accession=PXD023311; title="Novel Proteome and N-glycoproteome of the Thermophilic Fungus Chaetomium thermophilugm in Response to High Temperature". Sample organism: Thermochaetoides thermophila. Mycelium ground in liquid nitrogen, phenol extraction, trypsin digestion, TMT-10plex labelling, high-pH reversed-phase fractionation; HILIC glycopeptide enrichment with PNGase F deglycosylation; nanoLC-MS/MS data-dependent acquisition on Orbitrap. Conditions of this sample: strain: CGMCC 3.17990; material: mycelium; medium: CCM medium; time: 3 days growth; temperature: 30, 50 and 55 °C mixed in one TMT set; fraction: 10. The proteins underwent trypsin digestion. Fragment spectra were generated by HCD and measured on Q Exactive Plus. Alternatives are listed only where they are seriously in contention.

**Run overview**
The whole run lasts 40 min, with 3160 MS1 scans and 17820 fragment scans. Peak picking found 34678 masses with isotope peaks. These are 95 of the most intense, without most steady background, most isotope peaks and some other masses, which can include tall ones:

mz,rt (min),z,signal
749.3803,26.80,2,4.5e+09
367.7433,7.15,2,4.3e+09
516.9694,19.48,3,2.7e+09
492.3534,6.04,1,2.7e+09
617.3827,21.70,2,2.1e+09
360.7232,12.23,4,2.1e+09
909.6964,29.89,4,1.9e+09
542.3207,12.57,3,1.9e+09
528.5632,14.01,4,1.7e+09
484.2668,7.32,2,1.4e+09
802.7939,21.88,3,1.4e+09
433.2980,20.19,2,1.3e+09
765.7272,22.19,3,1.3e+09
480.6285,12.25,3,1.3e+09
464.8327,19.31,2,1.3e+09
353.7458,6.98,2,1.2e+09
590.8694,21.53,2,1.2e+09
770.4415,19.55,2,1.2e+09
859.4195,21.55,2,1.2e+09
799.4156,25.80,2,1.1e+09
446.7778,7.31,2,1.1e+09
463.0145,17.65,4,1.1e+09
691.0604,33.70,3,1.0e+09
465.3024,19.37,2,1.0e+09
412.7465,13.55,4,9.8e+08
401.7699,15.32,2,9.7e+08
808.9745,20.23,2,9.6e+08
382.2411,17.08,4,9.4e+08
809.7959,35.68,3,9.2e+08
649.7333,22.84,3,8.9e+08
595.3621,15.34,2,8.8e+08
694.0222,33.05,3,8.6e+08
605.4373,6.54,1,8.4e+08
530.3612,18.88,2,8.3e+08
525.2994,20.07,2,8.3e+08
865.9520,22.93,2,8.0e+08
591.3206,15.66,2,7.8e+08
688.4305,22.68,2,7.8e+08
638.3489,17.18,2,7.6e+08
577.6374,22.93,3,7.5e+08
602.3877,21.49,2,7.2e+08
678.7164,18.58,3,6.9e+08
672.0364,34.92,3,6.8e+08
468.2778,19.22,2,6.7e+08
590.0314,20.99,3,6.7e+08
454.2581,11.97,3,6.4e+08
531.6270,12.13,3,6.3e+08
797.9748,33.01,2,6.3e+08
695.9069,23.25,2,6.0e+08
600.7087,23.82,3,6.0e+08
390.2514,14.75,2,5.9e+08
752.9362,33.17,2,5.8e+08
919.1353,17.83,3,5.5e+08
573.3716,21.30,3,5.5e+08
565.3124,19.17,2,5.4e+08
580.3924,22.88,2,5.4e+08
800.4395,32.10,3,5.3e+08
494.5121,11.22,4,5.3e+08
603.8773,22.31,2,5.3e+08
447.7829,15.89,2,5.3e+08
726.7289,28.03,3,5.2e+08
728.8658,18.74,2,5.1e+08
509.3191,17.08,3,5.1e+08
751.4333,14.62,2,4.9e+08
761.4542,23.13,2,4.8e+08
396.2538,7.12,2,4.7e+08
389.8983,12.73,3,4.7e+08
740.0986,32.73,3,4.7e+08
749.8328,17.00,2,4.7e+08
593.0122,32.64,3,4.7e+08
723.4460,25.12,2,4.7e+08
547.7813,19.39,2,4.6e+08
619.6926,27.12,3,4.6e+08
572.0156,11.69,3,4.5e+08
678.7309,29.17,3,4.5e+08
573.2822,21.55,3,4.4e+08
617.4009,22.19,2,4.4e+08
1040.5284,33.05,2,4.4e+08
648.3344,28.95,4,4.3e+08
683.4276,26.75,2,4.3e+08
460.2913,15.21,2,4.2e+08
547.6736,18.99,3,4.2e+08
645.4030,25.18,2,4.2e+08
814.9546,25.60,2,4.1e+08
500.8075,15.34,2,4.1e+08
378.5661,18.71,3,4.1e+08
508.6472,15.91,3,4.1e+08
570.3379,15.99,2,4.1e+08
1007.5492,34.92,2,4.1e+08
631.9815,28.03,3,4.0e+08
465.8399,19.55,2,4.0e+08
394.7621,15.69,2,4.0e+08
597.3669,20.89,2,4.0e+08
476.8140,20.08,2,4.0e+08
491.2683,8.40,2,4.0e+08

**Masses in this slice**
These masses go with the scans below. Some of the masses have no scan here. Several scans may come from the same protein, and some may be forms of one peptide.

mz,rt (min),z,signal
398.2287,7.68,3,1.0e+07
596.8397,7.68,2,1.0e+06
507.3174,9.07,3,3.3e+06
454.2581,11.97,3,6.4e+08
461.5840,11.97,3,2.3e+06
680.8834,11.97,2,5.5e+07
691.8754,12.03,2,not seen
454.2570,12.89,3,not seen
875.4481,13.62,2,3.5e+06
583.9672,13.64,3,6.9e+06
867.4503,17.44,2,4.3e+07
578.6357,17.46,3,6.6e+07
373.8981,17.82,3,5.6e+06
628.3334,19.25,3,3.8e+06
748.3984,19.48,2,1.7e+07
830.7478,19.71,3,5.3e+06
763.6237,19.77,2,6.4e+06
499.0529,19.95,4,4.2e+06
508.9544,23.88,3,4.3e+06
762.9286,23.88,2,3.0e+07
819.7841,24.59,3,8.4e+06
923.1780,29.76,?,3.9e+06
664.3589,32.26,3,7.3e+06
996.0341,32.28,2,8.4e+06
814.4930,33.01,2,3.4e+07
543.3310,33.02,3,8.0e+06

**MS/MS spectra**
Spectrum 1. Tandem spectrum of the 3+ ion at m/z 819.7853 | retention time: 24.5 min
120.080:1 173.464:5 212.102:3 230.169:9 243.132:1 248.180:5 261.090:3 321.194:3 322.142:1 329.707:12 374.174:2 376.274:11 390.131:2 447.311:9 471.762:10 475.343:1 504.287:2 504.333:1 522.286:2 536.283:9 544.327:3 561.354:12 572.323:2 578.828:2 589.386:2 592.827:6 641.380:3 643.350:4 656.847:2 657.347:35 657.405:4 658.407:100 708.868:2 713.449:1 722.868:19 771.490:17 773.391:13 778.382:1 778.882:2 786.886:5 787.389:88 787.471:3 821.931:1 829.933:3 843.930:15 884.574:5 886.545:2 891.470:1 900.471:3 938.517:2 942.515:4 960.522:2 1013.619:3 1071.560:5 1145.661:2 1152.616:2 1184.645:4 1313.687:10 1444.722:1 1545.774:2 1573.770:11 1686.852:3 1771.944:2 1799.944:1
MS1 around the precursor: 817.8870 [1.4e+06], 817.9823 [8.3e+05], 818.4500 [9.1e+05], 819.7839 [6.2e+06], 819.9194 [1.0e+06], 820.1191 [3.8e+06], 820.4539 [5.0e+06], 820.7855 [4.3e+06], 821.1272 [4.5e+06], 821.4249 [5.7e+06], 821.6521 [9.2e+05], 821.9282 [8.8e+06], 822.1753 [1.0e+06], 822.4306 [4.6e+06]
Best candidate: [TMT6plex]-RVVENDELEMEIIPNAK[TMT6plex]
Posterior probability: 99%
From: UTP--glucose-1-phosphate uridylyltransferase (CTHT_0053750, G0SBJ0, Chaetomium thermophilum)
Peak assignments: int(PN) (212.102), cleaved tag (230.169), int(EL) (243.132), int(EM) (261.090), y4-NH3++ (321.194), y4++ (329.707), int(LEM) (374.174), y1 (376.274), int(EME) (390.131), y2 (447.311), b6++ (471.762), b7++ (536.283), y3-NH3 (544.327), y3 (561.354), b8++ (592.827), y4-NH3 (641.380), b9++ (657.347), y4 (658.407), b4 (713.449), b10++ (722.868), y5 (771.490), b11-H2O++ (778.382), b11-NH3++ (778.882), b11++ (787.389), b12++ (843.930), y6 (884.574), b13-H2O++ (891.470), b13++ (900.471), b6 (942.515), y7 (1013.619), b7 (1071.560), b8 (1184.645), b9 (1313.687), b10 (1444.722), a11 (1545.774), b11 (1573.770), b12 (1686.852), a13 (1771.944), b13 (1799.944)

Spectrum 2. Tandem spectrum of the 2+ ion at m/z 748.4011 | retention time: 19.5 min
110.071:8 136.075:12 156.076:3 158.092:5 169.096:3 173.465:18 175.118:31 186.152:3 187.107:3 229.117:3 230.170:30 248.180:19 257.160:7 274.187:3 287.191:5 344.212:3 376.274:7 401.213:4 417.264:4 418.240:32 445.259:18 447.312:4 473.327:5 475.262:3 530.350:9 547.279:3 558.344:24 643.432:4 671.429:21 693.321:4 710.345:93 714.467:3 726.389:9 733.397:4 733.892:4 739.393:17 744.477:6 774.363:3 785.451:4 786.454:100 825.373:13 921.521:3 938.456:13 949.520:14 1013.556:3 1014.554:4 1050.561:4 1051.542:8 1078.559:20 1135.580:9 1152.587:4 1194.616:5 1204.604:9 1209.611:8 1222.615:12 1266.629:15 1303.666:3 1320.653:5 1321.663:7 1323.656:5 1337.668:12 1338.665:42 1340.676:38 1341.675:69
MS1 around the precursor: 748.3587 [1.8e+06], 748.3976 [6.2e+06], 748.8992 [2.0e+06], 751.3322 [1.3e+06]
Best candidate: [TMT6plex]-GGTIIDYEGSVR
Posterior probability: 99%
From: UTP--glucose-1-phosphate uridylyltransferase (CTHT_0053750, G0SBJ0, Chaetomium thermophilum)
Peak assignments: imm. Y (136.075), y1-NH3 (158.092), int(SV-H2O) (169.096), y1 (175.118), int(SV) (187.107), int(ID) (229.117), cleaved tag (230.170), y2-NH3 (257.160), y2 (274.187), b1 (287.191), b2 (344.212), y4-NH3 (401.213), a3 (417.264), y4 (418.240), b3 (445.259), a4 (530.350), y5 (547.279), b4 (558.344), a5 (643.432), b5 (671.429), y6-NH3 (693.321), y6 (710.345), p-H2O++ (739.393), b6 (786.454), y7 (825.373), a7 (921.521), y8 (938.456), b7 (949.520), a8 (1050.561), y9 (1051.542), b8 (1078.559), b9 (1135.580), y10 (1152.587), a10 (1194.616), b10-H2O (1204.604), y11 (1209.611), b10 (1222.615), b11-H2O (1303.666)

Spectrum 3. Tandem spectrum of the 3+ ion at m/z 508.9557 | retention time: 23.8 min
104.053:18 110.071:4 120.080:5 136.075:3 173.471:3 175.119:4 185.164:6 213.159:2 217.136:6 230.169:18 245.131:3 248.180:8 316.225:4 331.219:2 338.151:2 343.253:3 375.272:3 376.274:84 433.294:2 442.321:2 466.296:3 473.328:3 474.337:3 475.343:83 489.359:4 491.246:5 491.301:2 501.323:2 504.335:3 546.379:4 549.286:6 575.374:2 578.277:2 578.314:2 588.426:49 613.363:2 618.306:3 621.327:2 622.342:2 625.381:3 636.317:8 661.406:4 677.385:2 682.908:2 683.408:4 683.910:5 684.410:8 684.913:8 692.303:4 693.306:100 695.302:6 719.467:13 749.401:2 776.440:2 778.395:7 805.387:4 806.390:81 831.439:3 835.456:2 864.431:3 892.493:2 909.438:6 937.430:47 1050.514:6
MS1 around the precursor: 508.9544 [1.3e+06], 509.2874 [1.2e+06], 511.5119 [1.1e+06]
Best candidate: [TMT6plex]-TC[Carbamidomethyl]SDLMLVK[TMT6plex]
Posterior probability: 99%
From: UTP--glucose-1-phosphate uridylyltransferase (CTHT_0053750, G0SBJ0, Chaetomium thermophilum)
Peak assignments: imm. M (104.053), int(LV-CO) (185.164), int(LV) (213.159), int(LM-CO) (217.136), cleaved tag (230.169), int(LM) (245.131), b1 (331.219), y1 (376.274), y2 (475.343), b2 (491.246), b3 (578.277), y3 (588.426), b4 (693.306), y4 (719.467), a5 (778.395), b5 (806.390), a6 (909.438), b6 (937.430), b7 (1050.514)

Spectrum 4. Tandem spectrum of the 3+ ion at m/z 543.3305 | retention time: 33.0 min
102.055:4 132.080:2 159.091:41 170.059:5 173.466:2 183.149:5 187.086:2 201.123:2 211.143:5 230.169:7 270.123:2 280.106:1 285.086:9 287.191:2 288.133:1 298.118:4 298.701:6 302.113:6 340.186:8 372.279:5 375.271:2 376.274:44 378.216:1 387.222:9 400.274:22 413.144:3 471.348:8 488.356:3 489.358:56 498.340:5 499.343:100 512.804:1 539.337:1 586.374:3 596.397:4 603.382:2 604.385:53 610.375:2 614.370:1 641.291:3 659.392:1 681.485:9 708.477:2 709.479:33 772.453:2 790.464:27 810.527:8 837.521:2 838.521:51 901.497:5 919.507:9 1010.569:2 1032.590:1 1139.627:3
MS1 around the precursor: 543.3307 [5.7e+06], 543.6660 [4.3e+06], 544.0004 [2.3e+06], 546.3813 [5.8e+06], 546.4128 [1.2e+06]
Best candidate: [TMT6plex]-GIVPLEWDLK[TMT6plex]
Posterior probability: 99%
From: 2-nitropropane dioxygenase-like protein (CTHT_0066250, G0SGG5, Chaetomium thermophilum)
Peak assignments: imm. E (102.055), imm. W (159.091), int(PL-CO) (183.149), int(PL) (211.143), cleaved tag (230.169), b1 (287.191), int(WD) (302.113), int(PLE) (340.186), a2 (372.279), y1 (376.274), y4-NH3++ (387.222), b2 (400.274), a3 (471.348), y2 (489.358), b3 (499.343), y3-H2O (586.374), b4 (596.397), y3 (604.385), int(PLEWD) (641.291), a5 (681.485), b5 (709.479), y4-H2O (772.453), y4 (790.464), a6 (810.527), b6 (838.521), y5-H2O (901.497), y5 (919.507), y6 (1032.590), b8 (1139.627)

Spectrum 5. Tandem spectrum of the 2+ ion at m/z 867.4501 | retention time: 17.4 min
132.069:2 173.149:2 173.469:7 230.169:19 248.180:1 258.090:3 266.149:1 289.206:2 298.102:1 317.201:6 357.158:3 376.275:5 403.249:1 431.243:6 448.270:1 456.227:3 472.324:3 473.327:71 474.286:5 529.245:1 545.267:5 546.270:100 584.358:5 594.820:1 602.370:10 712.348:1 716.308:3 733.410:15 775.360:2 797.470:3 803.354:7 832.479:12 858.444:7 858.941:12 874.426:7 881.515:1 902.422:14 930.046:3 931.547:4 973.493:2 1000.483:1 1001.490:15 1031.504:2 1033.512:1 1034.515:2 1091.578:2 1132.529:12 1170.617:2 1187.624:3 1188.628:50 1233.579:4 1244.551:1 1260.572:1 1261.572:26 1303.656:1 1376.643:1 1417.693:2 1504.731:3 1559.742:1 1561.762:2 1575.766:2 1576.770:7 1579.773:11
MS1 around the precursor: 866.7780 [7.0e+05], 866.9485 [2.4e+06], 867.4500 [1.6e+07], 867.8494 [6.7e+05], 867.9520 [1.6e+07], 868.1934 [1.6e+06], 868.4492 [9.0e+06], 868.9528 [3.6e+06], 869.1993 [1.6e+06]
Best candidate: [TMT6plex]-SNDPC[Carbamidomethyl]VVMEPK[TMT6plex]
Posterior probability: 99%
From: 2-oxoisovalerate dehydrogenase subunit beta, mitochondrial (CTHT_0041430, P9WF02, Chaetomium thermophilum)
Peak assignments: cleaved tag (230.169), int(PC[Carbamidomethyl]) (258.090), a1 (289.206), b1 (317.201), int(PC[Carbamidomethyl]V) (357.158), y1 (376.275), a2 (403.249), b2 (431.243), int(PC[Carbamidomethyl]VV) (456.227), y2 (473.327), b3-NH3 (529.245), b3 (546.270), y3-H2O (584.358), y8++ (594.820), y3 (602.370), int(PC[Carbamidomethyl]VVME) (716.308), y4 (733.410), a5 (775.360), b5 (803.354), y5 (832.479), p-H2O++ (858.444), p-NH3++ (858.941), a6 (874.426), b6 (902.422), y6 (931.547), a7 (973.493), b7 (1001.490), y7 (1091.578), b8 (1132.529), y8-H2O (1170.617), y8 (1188.628), a9 (1233.579), b9-NH3 (1244.551), b9 (1261.572), y9 (1303.656), y10 (1417.693)

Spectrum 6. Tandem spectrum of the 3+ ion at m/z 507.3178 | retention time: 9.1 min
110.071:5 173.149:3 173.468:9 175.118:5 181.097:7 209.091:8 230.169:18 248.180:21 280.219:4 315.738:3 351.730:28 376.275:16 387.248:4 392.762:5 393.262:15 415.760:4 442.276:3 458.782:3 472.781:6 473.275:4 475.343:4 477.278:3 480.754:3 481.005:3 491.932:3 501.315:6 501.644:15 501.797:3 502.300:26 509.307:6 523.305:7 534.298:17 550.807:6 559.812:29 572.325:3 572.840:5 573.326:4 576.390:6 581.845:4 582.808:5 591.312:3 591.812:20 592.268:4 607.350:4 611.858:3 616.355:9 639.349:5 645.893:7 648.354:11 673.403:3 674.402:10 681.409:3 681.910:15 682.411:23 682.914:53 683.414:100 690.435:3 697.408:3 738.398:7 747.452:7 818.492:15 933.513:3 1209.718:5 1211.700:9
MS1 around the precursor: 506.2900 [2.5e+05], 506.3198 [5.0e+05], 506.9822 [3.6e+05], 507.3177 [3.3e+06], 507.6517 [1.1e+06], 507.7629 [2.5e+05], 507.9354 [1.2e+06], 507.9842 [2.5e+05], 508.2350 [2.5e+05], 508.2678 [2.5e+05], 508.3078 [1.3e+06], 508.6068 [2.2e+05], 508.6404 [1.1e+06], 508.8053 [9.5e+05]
Best candidate: [TMT6plex]-K[TMT6plex]DAGNTVK[TMT6plex]
Posterior probability: 99%
From: Uncharacterized protein (CTHT_0030730, G0S452, Chaetomium thermophilum)
Peak assignments: cleaved tag (230.169), b2++ (351.730), y1 (376.275), b3++ (387.248), b4++ (415.760), b5++ (472.781), y2 (475.343), p-H2O+++ (501.315), p-NH3+++ (501.644), b6++ (523.305), b7++ (572.840), y3 (576.390), y4-NH3 (673.403), y4 (690.435), y5 (747.452), y6 (818.492), y7 (933.513)

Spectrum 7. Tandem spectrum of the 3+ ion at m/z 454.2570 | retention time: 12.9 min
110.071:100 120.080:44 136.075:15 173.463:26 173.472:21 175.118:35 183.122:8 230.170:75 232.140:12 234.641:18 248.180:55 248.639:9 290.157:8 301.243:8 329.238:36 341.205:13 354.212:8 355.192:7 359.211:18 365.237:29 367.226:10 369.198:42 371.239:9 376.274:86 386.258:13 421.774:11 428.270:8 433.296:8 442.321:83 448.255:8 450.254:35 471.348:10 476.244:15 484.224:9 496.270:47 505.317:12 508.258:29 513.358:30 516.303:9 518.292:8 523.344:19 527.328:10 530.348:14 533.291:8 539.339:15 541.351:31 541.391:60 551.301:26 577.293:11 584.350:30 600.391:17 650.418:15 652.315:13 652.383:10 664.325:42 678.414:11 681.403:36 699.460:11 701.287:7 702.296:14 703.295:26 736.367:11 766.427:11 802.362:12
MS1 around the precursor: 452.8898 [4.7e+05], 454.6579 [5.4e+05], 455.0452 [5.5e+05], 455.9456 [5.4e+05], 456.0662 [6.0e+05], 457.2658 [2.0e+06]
Best candidate: [TMT6plex]-EHVNEFK[TMT6plex]
Posterior probability: 99%
From: UTP--glucose-1-phosphate uridylyltransferase (CTHT_0053750, G0SBJ0, Chaetomium thermophilum)
Peak assignments: imm. H (110.071), imm. F (120.080), cleaved tag (230.170), b2++ (248.639), b4++ (355.192), b1 (359.211), y1 (376.274), p-H2O+++ (448.255), b2 (496.270), y2 (523.344), y3 (652.383), y4 (766.427)

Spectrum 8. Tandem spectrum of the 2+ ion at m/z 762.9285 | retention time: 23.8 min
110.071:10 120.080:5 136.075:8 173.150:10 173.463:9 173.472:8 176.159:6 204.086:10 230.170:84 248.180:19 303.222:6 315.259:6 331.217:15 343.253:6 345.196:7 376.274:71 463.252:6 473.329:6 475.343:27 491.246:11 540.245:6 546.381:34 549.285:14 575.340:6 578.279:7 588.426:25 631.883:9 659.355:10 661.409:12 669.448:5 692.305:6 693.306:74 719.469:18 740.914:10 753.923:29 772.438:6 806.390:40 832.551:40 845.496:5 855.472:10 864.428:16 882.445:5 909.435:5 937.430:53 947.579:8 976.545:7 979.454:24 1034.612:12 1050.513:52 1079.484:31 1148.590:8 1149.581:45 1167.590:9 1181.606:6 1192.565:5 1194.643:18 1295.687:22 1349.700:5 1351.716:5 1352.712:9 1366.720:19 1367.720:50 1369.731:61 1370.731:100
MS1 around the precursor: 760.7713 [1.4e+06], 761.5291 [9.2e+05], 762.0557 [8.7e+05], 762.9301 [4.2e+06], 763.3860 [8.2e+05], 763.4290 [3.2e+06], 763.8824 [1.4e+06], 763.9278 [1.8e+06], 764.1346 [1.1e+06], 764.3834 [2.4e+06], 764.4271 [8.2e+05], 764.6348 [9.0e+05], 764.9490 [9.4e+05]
Same neutral mass as scan 3, at another charge and at about the same time. The peaks in common include scan 3's b4, b5, b6, b7, y1, y2, y3 and y4.
Best candidate: [TMT6plex]-TC[Carbamidomethyl]SDLMLVK[TMT6plex]
Posterior probability: 99%
From: UTP--glucose-1-phosphate uridylyltransferase (CTHT_0053750, G0SBJ0, Chaetomium thermophilum)
Peak assignments: cleaved tag (230.170), a1 (303.222), b1 (331.217), y1 (376.274), a2 (463.252), y2 (475.343), b2 (491.246), b3 (578.279), y3 (588.426), b4 (693.306), y4 (719.469), p-H2O++ (753.923), b5 (806.390), y5 (832.551), a6 (909.435), b6 (937.430), y6 (947.579), y7 (1034.612), b7 (1050.513), b8 (1149.581), y8 (1194.643)

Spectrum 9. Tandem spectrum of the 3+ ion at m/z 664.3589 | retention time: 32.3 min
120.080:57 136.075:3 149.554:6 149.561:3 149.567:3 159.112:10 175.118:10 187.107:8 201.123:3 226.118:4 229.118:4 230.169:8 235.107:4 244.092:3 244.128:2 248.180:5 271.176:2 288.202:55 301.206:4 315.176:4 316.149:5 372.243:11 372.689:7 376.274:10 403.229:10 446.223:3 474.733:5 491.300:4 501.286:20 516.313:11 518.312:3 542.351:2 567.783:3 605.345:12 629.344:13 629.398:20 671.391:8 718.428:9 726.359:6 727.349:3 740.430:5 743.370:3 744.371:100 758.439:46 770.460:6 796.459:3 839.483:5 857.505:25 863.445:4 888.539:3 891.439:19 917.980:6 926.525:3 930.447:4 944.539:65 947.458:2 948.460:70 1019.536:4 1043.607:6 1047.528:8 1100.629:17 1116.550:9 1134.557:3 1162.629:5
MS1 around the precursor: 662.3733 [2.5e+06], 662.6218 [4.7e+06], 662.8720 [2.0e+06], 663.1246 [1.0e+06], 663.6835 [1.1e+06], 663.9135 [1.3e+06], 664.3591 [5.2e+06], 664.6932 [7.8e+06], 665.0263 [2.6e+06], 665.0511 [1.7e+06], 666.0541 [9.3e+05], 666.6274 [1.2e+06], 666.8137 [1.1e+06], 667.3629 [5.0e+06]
Best candidate: [TMT6plex]-AAEQDFGVSVELIDLR
Posterior probability: 99%
From: 2-oxoisovalerate dehydrogenase subunit beta, mitochondrial (CTHT_0041430, P9WF02, Chaetomium thermophilum)
Peak assignments: imm. F (120.080), int(VS-CO) (159.112), y1 (175.118), int(VS) (187.107), int(VE-CO) (201.123), int(GVS-H2O) (226.118), int(VE) (229.118), cleaved tag (230.169), int(QD) (244.092), int(GVS) (244.128), y2-NH3 (271.176), y2 (288.202), b1 (301.206), int(SVE) (316.149), b2 (372.243), y3 (403.229), b3 (501.286), y4 (516.313), b4 (629.344), y5 (629.398), b5-H2O (726.359), b5-NH3 (727.349), y6-H2O (740.430), b5 (744.371), y6 (758.439), y7 (857.505), a6 (863.445), b6 (891.439), y8-H2O (926.525), b7-H2O (930.447), y8 (944.539), b7 (948.460), a8 (1019.536), y9 (1043.607), b8 (1047.528), y10 (1100.629), b9-H2O (1116.550), b9 (1134.557)

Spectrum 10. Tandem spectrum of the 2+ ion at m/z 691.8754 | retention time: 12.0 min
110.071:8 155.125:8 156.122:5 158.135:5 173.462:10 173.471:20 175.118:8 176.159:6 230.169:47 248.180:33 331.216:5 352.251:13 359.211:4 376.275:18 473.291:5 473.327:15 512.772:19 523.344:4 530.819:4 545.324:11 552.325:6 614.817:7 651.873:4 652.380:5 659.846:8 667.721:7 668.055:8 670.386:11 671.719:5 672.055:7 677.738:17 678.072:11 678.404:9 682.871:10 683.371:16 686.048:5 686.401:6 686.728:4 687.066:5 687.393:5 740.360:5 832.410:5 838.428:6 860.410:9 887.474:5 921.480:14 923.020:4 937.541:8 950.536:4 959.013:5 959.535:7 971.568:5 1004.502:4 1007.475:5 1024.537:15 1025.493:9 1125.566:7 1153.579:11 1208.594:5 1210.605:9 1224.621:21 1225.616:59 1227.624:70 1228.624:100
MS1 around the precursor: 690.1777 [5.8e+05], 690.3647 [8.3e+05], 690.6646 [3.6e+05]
Best candidate: [TMT6plex]-EHVNEFK[TMT6plex] with a sodium ion in place of a proton (+21.982 Da); the site is not settled
Posterior probability: 35%
Not ruled out: none of these (65%)
From: UTP--glucose-1-phosphate uridylyltransferase (CTHT_0053750, G0SBJ0, Chaetomium thermophilum), if the peptide is right
Peak assignments: imm. H (110.071), cleaved tag (230.169), a1 (331.216), b1 (359.211), y1 (376.275), y6++ (512.772), y2 (523.344), p-H2O++ (682.871), p-H2O++ 13C (683.371), a5 (832.410), b5 (860.410), y5 (887.474), b6 (1007.475), y6 (1024.537)

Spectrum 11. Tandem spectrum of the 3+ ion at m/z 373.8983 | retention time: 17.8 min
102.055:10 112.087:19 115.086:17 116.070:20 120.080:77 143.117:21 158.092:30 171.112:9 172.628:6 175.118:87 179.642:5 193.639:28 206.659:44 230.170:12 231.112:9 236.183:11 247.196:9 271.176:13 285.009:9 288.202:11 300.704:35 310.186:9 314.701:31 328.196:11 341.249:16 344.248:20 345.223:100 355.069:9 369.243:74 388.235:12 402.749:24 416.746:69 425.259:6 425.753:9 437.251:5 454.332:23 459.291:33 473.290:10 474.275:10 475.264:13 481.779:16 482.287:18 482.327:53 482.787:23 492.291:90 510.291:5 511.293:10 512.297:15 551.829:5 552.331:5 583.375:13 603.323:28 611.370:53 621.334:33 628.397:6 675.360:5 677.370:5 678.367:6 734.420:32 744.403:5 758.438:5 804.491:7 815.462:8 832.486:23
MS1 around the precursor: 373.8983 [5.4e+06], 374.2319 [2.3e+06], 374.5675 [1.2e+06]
Best candidate: [TMT6plex]-RLEFGIR
Posterior probability: 90%
From: Carbamoyl phosphate synthase arginine-specific large chain, mitochondrial (CTHT_0009410, G0S0B3, Chaetomium thermophilum)
Peak assignments: imm. E (102.055), imm. R-NH3 (112.087), imm. F (120.080), int(GI-CO) (143.117), y1-NH3 (158.092), int(GI) (171.112), y1 (175.118), b1++ (193.639), cleaved tag (230.170), y2-NH3 (271.176), y2 (288.202), b3++ (314.701), y3-NH3 (328.196), y3 (345.223), b4++ (388.235), b5++ (416.746), b6++ (473.290), y4-NH3 (475.264), b2-NH3 (482.327), y4 (492.291), y5-H2O (603.323), b3-NH3 (611.370), y5 (621.334), b3 (628.397), y6 (734.420), b4-NH3 (758.438), a5 (804.491), b5-NH3 (815.462), b5 (832.486)

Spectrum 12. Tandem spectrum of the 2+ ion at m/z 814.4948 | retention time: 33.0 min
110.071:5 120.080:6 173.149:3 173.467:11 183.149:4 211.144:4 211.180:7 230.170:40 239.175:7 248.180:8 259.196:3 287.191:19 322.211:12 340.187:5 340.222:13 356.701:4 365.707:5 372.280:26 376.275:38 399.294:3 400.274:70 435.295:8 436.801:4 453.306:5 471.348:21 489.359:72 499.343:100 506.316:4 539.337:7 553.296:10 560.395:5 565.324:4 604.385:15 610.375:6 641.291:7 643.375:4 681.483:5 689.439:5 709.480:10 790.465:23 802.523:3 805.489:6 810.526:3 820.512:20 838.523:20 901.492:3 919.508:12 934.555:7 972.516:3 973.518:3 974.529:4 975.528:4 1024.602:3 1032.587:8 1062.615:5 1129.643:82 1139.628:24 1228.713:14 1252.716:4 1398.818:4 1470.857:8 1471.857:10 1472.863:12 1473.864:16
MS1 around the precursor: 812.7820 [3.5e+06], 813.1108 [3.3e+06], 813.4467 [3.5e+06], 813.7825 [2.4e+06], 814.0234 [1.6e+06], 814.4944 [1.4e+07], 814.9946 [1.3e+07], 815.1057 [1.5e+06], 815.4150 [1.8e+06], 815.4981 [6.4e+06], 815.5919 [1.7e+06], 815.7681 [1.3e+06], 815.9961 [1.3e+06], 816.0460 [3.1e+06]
The same neutral mass as scan 4, in a different charge state and at about the same time. The peaks in common include that scan's b6, b8, y1, y2, y3, y4, y5 and y6.
Best candidate: [TMT6plex]-GIVPLEWDLK[TMT6plex]
Posterior probability: 99%
From: 2-nitropropane dioxygenase-like protein (CTHT_0066250, G0SGG5, Chaetomium thermophilum)
Peak assignments: int(PL-CO) (183.149), int(PL) (211.144), cleaved tag (230.170), a1 (259.196), b1 (287.191), int(PLE) (340.187), a2 (372.280), y1 (376.275), b2 (400.274), a3 (471.348), y2 (489.359), b3 (499.343), y7++ (565.324), y3 (604.385), int(PLEWD) (641.291), a5 (681.483), b5 (709.480), y4 (790.465), p-H2O++ (805.489), a6 (810.526), b6-H2O (820.512), b6 (838.523), y5-H2O (901.492), y5 (919.508), b7 (1024.602), y6 (1032.587), y7 (1129.643), b8 (1139.628), y8 (1228.713), b9 (1252.716)

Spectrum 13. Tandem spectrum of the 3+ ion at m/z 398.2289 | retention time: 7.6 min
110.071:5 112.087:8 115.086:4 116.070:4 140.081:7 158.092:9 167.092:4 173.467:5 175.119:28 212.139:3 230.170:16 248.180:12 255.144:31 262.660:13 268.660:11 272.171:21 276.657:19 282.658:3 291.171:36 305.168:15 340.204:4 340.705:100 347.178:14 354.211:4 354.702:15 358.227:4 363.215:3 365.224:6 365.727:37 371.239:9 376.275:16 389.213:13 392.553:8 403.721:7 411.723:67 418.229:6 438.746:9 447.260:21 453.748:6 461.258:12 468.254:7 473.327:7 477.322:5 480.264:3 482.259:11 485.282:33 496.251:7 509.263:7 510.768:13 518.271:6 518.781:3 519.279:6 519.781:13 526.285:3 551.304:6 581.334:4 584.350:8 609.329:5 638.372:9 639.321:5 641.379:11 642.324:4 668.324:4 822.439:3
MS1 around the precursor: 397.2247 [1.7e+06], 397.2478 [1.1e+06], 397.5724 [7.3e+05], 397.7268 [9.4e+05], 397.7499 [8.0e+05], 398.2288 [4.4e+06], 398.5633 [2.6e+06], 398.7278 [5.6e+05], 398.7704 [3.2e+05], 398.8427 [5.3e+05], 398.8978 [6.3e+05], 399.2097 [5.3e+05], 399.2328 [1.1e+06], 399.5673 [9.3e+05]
Best candidate: [TMT6plex]-GAH[Carbamidomethyl]GVNVPR
Posterior probability: 90%
From: UTP--glucose-1-phosphate uridylyltransferase (CTHT_0053750, G0SBJ0, Chaetomium thermophilum)
Peak assignments: imm. H (110.071), imm. R-NH3 (112.087), y1-NH3 (158.092), y1 (175.119), cleaved tag (230.170), y2-NH3 (255.144), y2 (272.171), b3++ (276.657), b4++ (305.168), y3-NH3 (354.211), b5++ (354.702), b2 (358.227), y3 (371.239), p-NH3+++ (392.553), b6++ (411.723), y7++ (418.229), y8++ (453.748), b7++ (461.258), y4-NH3 (468.254), y4 (485.282), a4 (581.334), y5 (584.350), b4 (609.329), b6 (822.439)

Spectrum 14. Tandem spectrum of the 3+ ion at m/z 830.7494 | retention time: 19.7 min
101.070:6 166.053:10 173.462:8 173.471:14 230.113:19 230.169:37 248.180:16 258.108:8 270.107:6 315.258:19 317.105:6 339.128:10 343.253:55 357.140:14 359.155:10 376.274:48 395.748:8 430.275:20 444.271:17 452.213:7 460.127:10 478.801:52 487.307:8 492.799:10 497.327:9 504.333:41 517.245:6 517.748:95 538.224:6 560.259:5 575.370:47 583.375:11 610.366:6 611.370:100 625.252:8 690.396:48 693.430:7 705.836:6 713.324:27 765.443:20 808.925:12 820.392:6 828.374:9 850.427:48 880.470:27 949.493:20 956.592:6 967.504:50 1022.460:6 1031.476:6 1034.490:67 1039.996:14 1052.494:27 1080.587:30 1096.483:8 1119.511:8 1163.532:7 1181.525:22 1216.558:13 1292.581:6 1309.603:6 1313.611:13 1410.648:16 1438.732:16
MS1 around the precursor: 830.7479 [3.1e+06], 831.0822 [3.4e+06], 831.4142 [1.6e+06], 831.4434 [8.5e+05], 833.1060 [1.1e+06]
Best candidate: no confident match

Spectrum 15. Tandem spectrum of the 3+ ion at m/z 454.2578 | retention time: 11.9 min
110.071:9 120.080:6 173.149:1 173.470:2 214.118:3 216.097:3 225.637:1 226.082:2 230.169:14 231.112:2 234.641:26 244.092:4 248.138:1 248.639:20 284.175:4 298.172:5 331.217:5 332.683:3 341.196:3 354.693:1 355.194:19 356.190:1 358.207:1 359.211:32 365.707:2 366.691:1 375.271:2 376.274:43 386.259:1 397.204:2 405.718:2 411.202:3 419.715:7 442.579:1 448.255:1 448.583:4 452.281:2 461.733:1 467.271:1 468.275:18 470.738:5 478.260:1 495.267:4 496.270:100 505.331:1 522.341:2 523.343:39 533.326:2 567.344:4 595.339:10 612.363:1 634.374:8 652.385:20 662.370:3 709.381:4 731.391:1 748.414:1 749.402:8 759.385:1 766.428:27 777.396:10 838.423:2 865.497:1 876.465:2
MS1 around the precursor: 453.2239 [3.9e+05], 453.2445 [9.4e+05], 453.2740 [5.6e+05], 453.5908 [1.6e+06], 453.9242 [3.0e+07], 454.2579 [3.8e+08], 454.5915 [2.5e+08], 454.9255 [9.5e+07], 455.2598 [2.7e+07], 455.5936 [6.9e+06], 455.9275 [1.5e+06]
Same precursor as scan 7. Shared peaks include that scan's b1, b2, b2++, b4++, y1, y2, y3 and y4.
Best candidate: [TMT6plex]-EHVNEFK[TMT6plex]
Posterior probability: 99%
From: UTP--glucose-1-phosphate uridylyltransferase (CTHT_0053750, G0SBJ0, Chaetomium thermophilum)
Peak assignments: imm. H (110.071), imm. F (120.080), int(VN) (214.118), int(NE-CO) (216.097), int(NE-H2O) (226.082), cleaved tag (230.169), int(NE) (244.092), b2++ (248.639), b3++ (298.172), a1 (331.217), b4++ (355.194), b1 (359.211), y1 (376.274), b5-NH3++ (411.202), b5++ (419.715), p-H2O+++ (448.255), p-NH3+++ (448.583), a2 (468.275), b2-H2O (478.260), b2 (496.270), y2-H2O (505.331), y2 (523.343), a3 (567.344), b3 (595.339), y3-H2O (634.374), y3 (652.385), b4 (709.381), y4-H2O (748.414), y4-NH3 (749.402), y4 (766.428), b5 (838.423), y5 (865.497)

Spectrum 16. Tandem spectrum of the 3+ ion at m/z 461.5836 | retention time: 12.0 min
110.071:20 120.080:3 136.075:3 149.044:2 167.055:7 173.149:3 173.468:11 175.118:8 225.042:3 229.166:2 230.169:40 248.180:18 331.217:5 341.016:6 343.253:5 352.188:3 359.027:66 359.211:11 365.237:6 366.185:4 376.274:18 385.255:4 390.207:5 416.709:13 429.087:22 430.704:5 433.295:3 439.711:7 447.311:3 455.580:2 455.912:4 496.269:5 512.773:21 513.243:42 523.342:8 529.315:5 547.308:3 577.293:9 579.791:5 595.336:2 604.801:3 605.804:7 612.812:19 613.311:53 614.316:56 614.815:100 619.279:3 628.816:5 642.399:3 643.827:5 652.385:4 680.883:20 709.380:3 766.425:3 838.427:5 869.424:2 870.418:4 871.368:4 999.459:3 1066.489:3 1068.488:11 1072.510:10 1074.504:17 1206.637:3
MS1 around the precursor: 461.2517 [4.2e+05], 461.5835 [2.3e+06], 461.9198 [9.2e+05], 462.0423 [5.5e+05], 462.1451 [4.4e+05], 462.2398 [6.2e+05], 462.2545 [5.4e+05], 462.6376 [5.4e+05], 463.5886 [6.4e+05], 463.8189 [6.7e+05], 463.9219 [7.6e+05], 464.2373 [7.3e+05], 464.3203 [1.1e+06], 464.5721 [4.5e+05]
Best candidate: [TMT6plex]-EHVNEFK[TMT6plex] and a sodium ion in place of a proton (+21.982 Da), position not fixed by the fragments
Posterior probability: 40%
Not ruled out: none of these (60%)
From: UTP--glucose-1-phosphate uridylyltransferase (CTHT_0053750, G0SBJ0, Chaetomium thermophilum), if the peptide is right
Peak assignments: imm. H (110.071), imm. F (120.080), cleaved tag (230.169), a1 (331.217), b1 (359.211), y1 (376.274), b5++ (430.704), p-H2O+++ (455.580), p-NH3+++ (455.912), b2 (496.269), y6++ (512.773), y2 (523.342), b3 (595.336), b4 (709.380)

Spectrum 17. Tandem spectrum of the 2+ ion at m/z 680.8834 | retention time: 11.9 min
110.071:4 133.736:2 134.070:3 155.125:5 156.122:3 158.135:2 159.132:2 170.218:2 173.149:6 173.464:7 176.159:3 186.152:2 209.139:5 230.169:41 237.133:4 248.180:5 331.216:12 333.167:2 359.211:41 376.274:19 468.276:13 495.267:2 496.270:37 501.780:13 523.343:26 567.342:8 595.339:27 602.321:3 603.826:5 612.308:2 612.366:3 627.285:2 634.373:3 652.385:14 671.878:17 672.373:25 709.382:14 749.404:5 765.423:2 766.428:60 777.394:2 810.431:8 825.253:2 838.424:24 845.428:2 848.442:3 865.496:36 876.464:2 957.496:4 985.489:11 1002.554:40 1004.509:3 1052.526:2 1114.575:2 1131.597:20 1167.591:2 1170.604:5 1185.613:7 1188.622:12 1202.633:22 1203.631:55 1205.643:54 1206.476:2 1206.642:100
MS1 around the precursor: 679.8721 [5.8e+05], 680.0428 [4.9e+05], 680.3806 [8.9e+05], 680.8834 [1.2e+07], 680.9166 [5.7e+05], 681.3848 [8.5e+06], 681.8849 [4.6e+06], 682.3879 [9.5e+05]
The same neutral mass as scan 15, in a different charge state and at about the same time. The peaks in common include scan 15's b3, b4, b5, y1, y2, y3, y4 and y5.
Best candidate: [TMT6plex]-EHVNEFK[TMT6plex]
Posterior probability: 99%
From: UTP--glucose-1-phosphate uridylyltransferase (CTHT_0053750, G0SBJ0, Chaetomium thermophilum)
Peak assignments: imm. H (110.071), int(HV-CO) (209.139), cleaved tag (230.169), int(HV) (237.133), a1 (331.216), b1 (359.211), y1 (376.274), a2 (468.276), b2 (496.270), y6++ (501.780), y2 (523.343), a3 (567.342), b3 (595.339), y3-H2O (634.373), y3 (652.385), p-H2O++ (671.878), p-NH3++ (672.373), b4 (709.382), y4-NH3 (749.404), y4 (766.428), a5 (810.431), b5 (838.424), y5 (865.496), a6 (957.496), b6 (985.489), y6 (1002.554)

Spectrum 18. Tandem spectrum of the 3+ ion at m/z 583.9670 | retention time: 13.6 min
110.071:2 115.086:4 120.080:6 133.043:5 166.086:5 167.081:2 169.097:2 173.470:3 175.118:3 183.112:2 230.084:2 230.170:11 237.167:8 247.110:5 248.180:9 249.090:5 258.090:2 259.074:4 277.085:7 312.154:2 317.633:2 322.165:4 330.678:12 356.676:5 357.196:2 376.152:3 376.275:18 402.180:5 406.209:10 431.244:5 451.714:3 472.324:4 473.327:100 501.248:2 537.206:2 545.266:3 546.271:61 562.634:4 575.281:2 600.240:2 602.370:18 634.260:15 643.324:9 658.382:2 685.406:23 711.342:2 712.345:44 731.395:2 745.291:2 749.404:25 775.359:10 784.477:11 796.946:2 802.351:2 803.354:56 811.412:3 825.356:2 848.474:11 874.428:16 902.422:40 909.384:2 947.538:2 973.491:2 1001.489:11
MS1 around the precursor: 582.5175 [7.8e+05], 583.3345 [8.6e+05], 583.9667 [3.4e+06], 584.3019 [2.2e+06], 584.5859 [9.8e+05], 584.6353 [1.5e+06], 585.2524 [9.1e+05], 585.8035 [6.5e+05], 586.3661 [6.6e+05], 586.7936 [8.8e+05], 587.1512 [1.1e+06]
Compared with scan 5, the neutral mass is about 15.99 Da heavier. The peaks in common include that scan's b2, b3, b5, b6, b7, y1, y2 and y3. Moved by the same mass: that scan's y4 to 749.404, y5 to 848.474, y6 to 947.538.
Best candidate: [TMT6plex]-SNDPC[Carbamidomethyl]VVM[Oxidation]EPK[TMT6plex]
Posterior probability: 99%
From: 2-oxoisovalerate dehydrogenase subunit beta, mitochondrial (CTHT_0041430, P9WF02, Chaetomium thermophilum)
Peak assignments: imm. C(cam) (133.043), cleaved tag (230.170), y2++ (237.167), int(VM[Oxidation]) (247.110), int(M[Oxidation]E-CO) (249.090), int(PC[Carbamidomethyl]) (258.090), int(M[Oxidation]E-H2O) (259.074), int(M[Oxidation]E) (277.085), int(VM[Oxidation]E) (376.152), y1 (376.275), b2 (431.244), y2 (473.327), b3 (546.271), p-CH4SO+++ (562.634), y3 (602.370), b4 (643.324), y4-CH4SO (685.406), y4-H2O (731.395), y4 (749.404), a5 (775.359), y5-CH4SO (784.477), b5 (803.354), y5 (848.474), a6 (874.428), b6 (902.422), y6 (947.538), a7 (973.491), b7 (1001.489)

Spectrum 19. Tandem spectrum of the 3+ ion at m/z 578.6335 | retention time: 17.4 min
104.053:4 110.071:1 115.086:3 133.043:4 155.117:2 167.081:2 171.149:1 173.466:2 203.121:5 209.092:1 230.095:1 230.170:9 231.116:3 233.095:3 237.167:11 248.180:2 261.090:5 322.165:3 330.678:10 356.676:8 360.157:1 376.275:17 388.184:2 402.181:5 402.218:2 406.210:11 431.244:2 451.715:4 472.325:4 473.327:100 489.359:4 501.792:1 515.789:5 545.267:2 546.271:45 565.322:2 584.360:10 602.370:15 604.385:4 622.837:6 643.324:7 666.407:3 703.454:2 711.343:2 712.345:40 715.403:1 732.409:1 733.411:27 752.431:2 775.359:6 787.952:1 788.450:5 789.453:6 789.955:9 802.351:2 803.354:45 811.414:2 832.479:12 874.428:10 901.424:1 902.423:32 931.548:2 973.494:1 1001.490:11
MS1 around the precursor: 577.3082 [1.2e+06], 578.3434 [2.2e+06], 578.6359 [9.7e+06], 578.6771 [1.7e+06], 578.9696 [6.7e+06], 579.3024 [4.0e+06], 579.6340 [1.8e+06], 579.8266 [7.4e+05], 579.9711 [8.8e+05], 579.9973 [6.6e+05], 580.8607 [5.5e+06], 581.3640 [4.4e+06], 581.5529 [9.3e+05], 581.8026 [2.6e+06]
Same neutral mass as scan 5, in a different charge state and at about the same time. Shared peaks include that scan's b6, b7, y1, y2, y3, y4, y5 and y6.
Best candidate: [TMT6plex]-SNDPC[Carbamidomethyl]VVMEPK[TMT6plex]
Posterior probability: 99%
From: 2-oxoisovalerate dehydrogenase subunit beta, mitochondrial (CTHT_0041430, P9WF02, Chaetomium thermophilum)
Peak assignments: imm. M (104.053), imm. C(cam) (133.043), int(VM-CO) (203.121), cleaved tag (230.170), int(VM) (231.116), int(ME-CO) (233.095), y2++ (237.167), int(ME) (261.090), int(VME) (360.157), y1 (376.275), b2 (431.244), y2 (473.327), b3 (546.271), y3-H2O (584.360), y3 (602.370), b4 (643.324), y4-H2O (715.403), y4 (733.411), a5 (775.359), b5 (803.354), y5 (832.479), a6 (874.428), b6 (902.423), y6 (931.548), a7 (973.494), b7 (1001.490)

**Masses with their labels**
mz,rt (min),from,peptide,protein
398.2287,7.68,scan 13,[TMT6plex]-GAH[Carbamidomethyl]GVNVPR,UTP--glucose-1-phosphate uridylyltransferase (G0SBJ0)
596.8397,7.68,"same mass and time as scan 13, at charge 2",[TMT6plex]-GAH[Carbamidomethyl]GVNVPR,UTP--glucose-1-phosphate uridylyltransferase (G0SBJ0)
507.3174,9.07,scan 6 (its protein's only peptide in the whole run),[TMT6plex]-K[TMT6plex]DAGNTVK[TMT6plex],Uncharacterized protein (G0S452) (rests on one peptide)
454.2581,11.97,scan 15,[TMT6plex]-EHVNEFK[TMT6plex],UTP--glucose-1-phosphate uridylyltransferase (G0SBJ0)
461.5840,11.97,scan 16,[TMT6plex]-EHVNEFK[TMT6plex] with a sodium ion in place of a proton (+21.982 Da); the site is not settled (only a guess),"UTP--glucose-1-phosphate uridylyltransferase (G0SBJ0), if the peptide is right"
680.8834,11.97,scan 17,[TMT6plex]-EHVNEFK[TMT6plex],UTP--glucose-1-phosphate uridylyltransferase (G0SBJ0)
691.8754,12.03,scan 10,[TMT6plex]-EHVNEFK[TMT6plex] with a sodium ion in place of a proton (+21.982 Da); the site is not settled (only a guess),"UTP--glucose-1-phosphate uridylyltransferase (G0SBJ0), if the peptide is right"
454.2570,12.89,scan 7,[TMT6plex]-EHVNEFK[TMT6plex],UTP--glucose-1-phosphate uridylyltransferase (G0SBJ0)
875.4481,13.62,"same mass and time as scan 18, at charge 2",[TMT6plex]-SNDPC[Carbamidomethyl]VVM[Oxidation]EPK[TMT6plex],CTHT_0041430
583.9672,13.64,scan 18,[TMT6plex]-SNDPC[Carbamidomethyl]VVM[Oxidation]EPK[TMT6plex],CTHT_0041430
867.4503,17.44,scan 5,[TMT6plex]-SNDPC[Carbamidomethyl]VVMEPK[TMT6plex],CTHT_0041430
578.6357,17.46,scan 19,[TMT6plex]-SNDPC[Carbamidomethyl]VVMEPK[TMT6plex],CTHT_0041430
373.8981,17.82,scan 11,[TMT6plex]-RLEFGIR,"Carbamoyl phosphate synthase arginine-specific large chain, mitochondrial (G0S0B3)"
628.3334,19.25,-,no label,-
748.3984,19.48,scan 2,[TMT6plex]-GGTIIDYEGSVR,UTP--glucose-1-phosphate uridylyltransferase (G0SBJ0)
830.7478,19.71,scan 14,no label,-
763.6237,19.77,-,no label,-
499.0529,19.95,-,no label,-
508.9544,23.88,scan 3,[TMT6plex]-TC[Carbamidomethyl]SDLMLVK[TMT6plex],UTP--glucose-1-phosphate uridylyltransferase (G0SBJ0)
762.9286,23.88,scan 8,[TMT6plex]-TC[Carbamidomethyl]SDLMLVK[TMT6plex],UTP--glucose-1-phosphate uridylyltransferase (G0SBJ0)
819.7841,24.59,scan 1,[TMT6plex]-RVVENDELEMEIIPNAK[TMT6plex],UTP--glucose-1-phosphate uridylyltransferase (G0SBJ0)
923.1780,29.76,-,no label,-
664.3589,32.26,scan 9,[TMT6plex]-AAEQDFGVSVELIDLR,CTHT_0041430
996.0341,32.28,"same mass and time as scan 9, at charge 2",[TMT6plex]-AAEQDFGVSVELIDLR,CTHT_0041430
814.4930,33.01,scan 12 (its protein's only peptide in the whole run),[TMT6plex]-GIVPLEWDLK[TMT6plex],2-nitropropane dioxygenase-like protein (G0SGG5) (rests on one peptide)
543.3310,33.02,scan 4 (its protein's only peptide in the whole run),[TMT6plex]-GIVPLEWDLK[TMT6plex],2-nitropropane dioxygenase-like protein (G0SGG5) (rests on one peptide)

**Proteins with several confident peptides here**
- Scans 1, 2, 3, 7, 8, 13, 15 and 17: 5 peptides of UTP--glucose-1-phosphate uridylyltransferase (CTHT_0053750, G0SBJ0, Chaetomium thermophilum). These scans cover residues 381-392, 402-408, 430-446, 476-484 and 492-500 of its 602 residues. Scans 10 and 16 may belong here too.
- Scans 5, 9, 18 and 19: 2 peptides of 2-oxoisovalerate dehydrogenase subunit beta, mitochondrial (CTHT_0041430, P9WF02, Chaetomium thermophilum). These scans cover residues 247-257 and 306-321 of its 469 residues.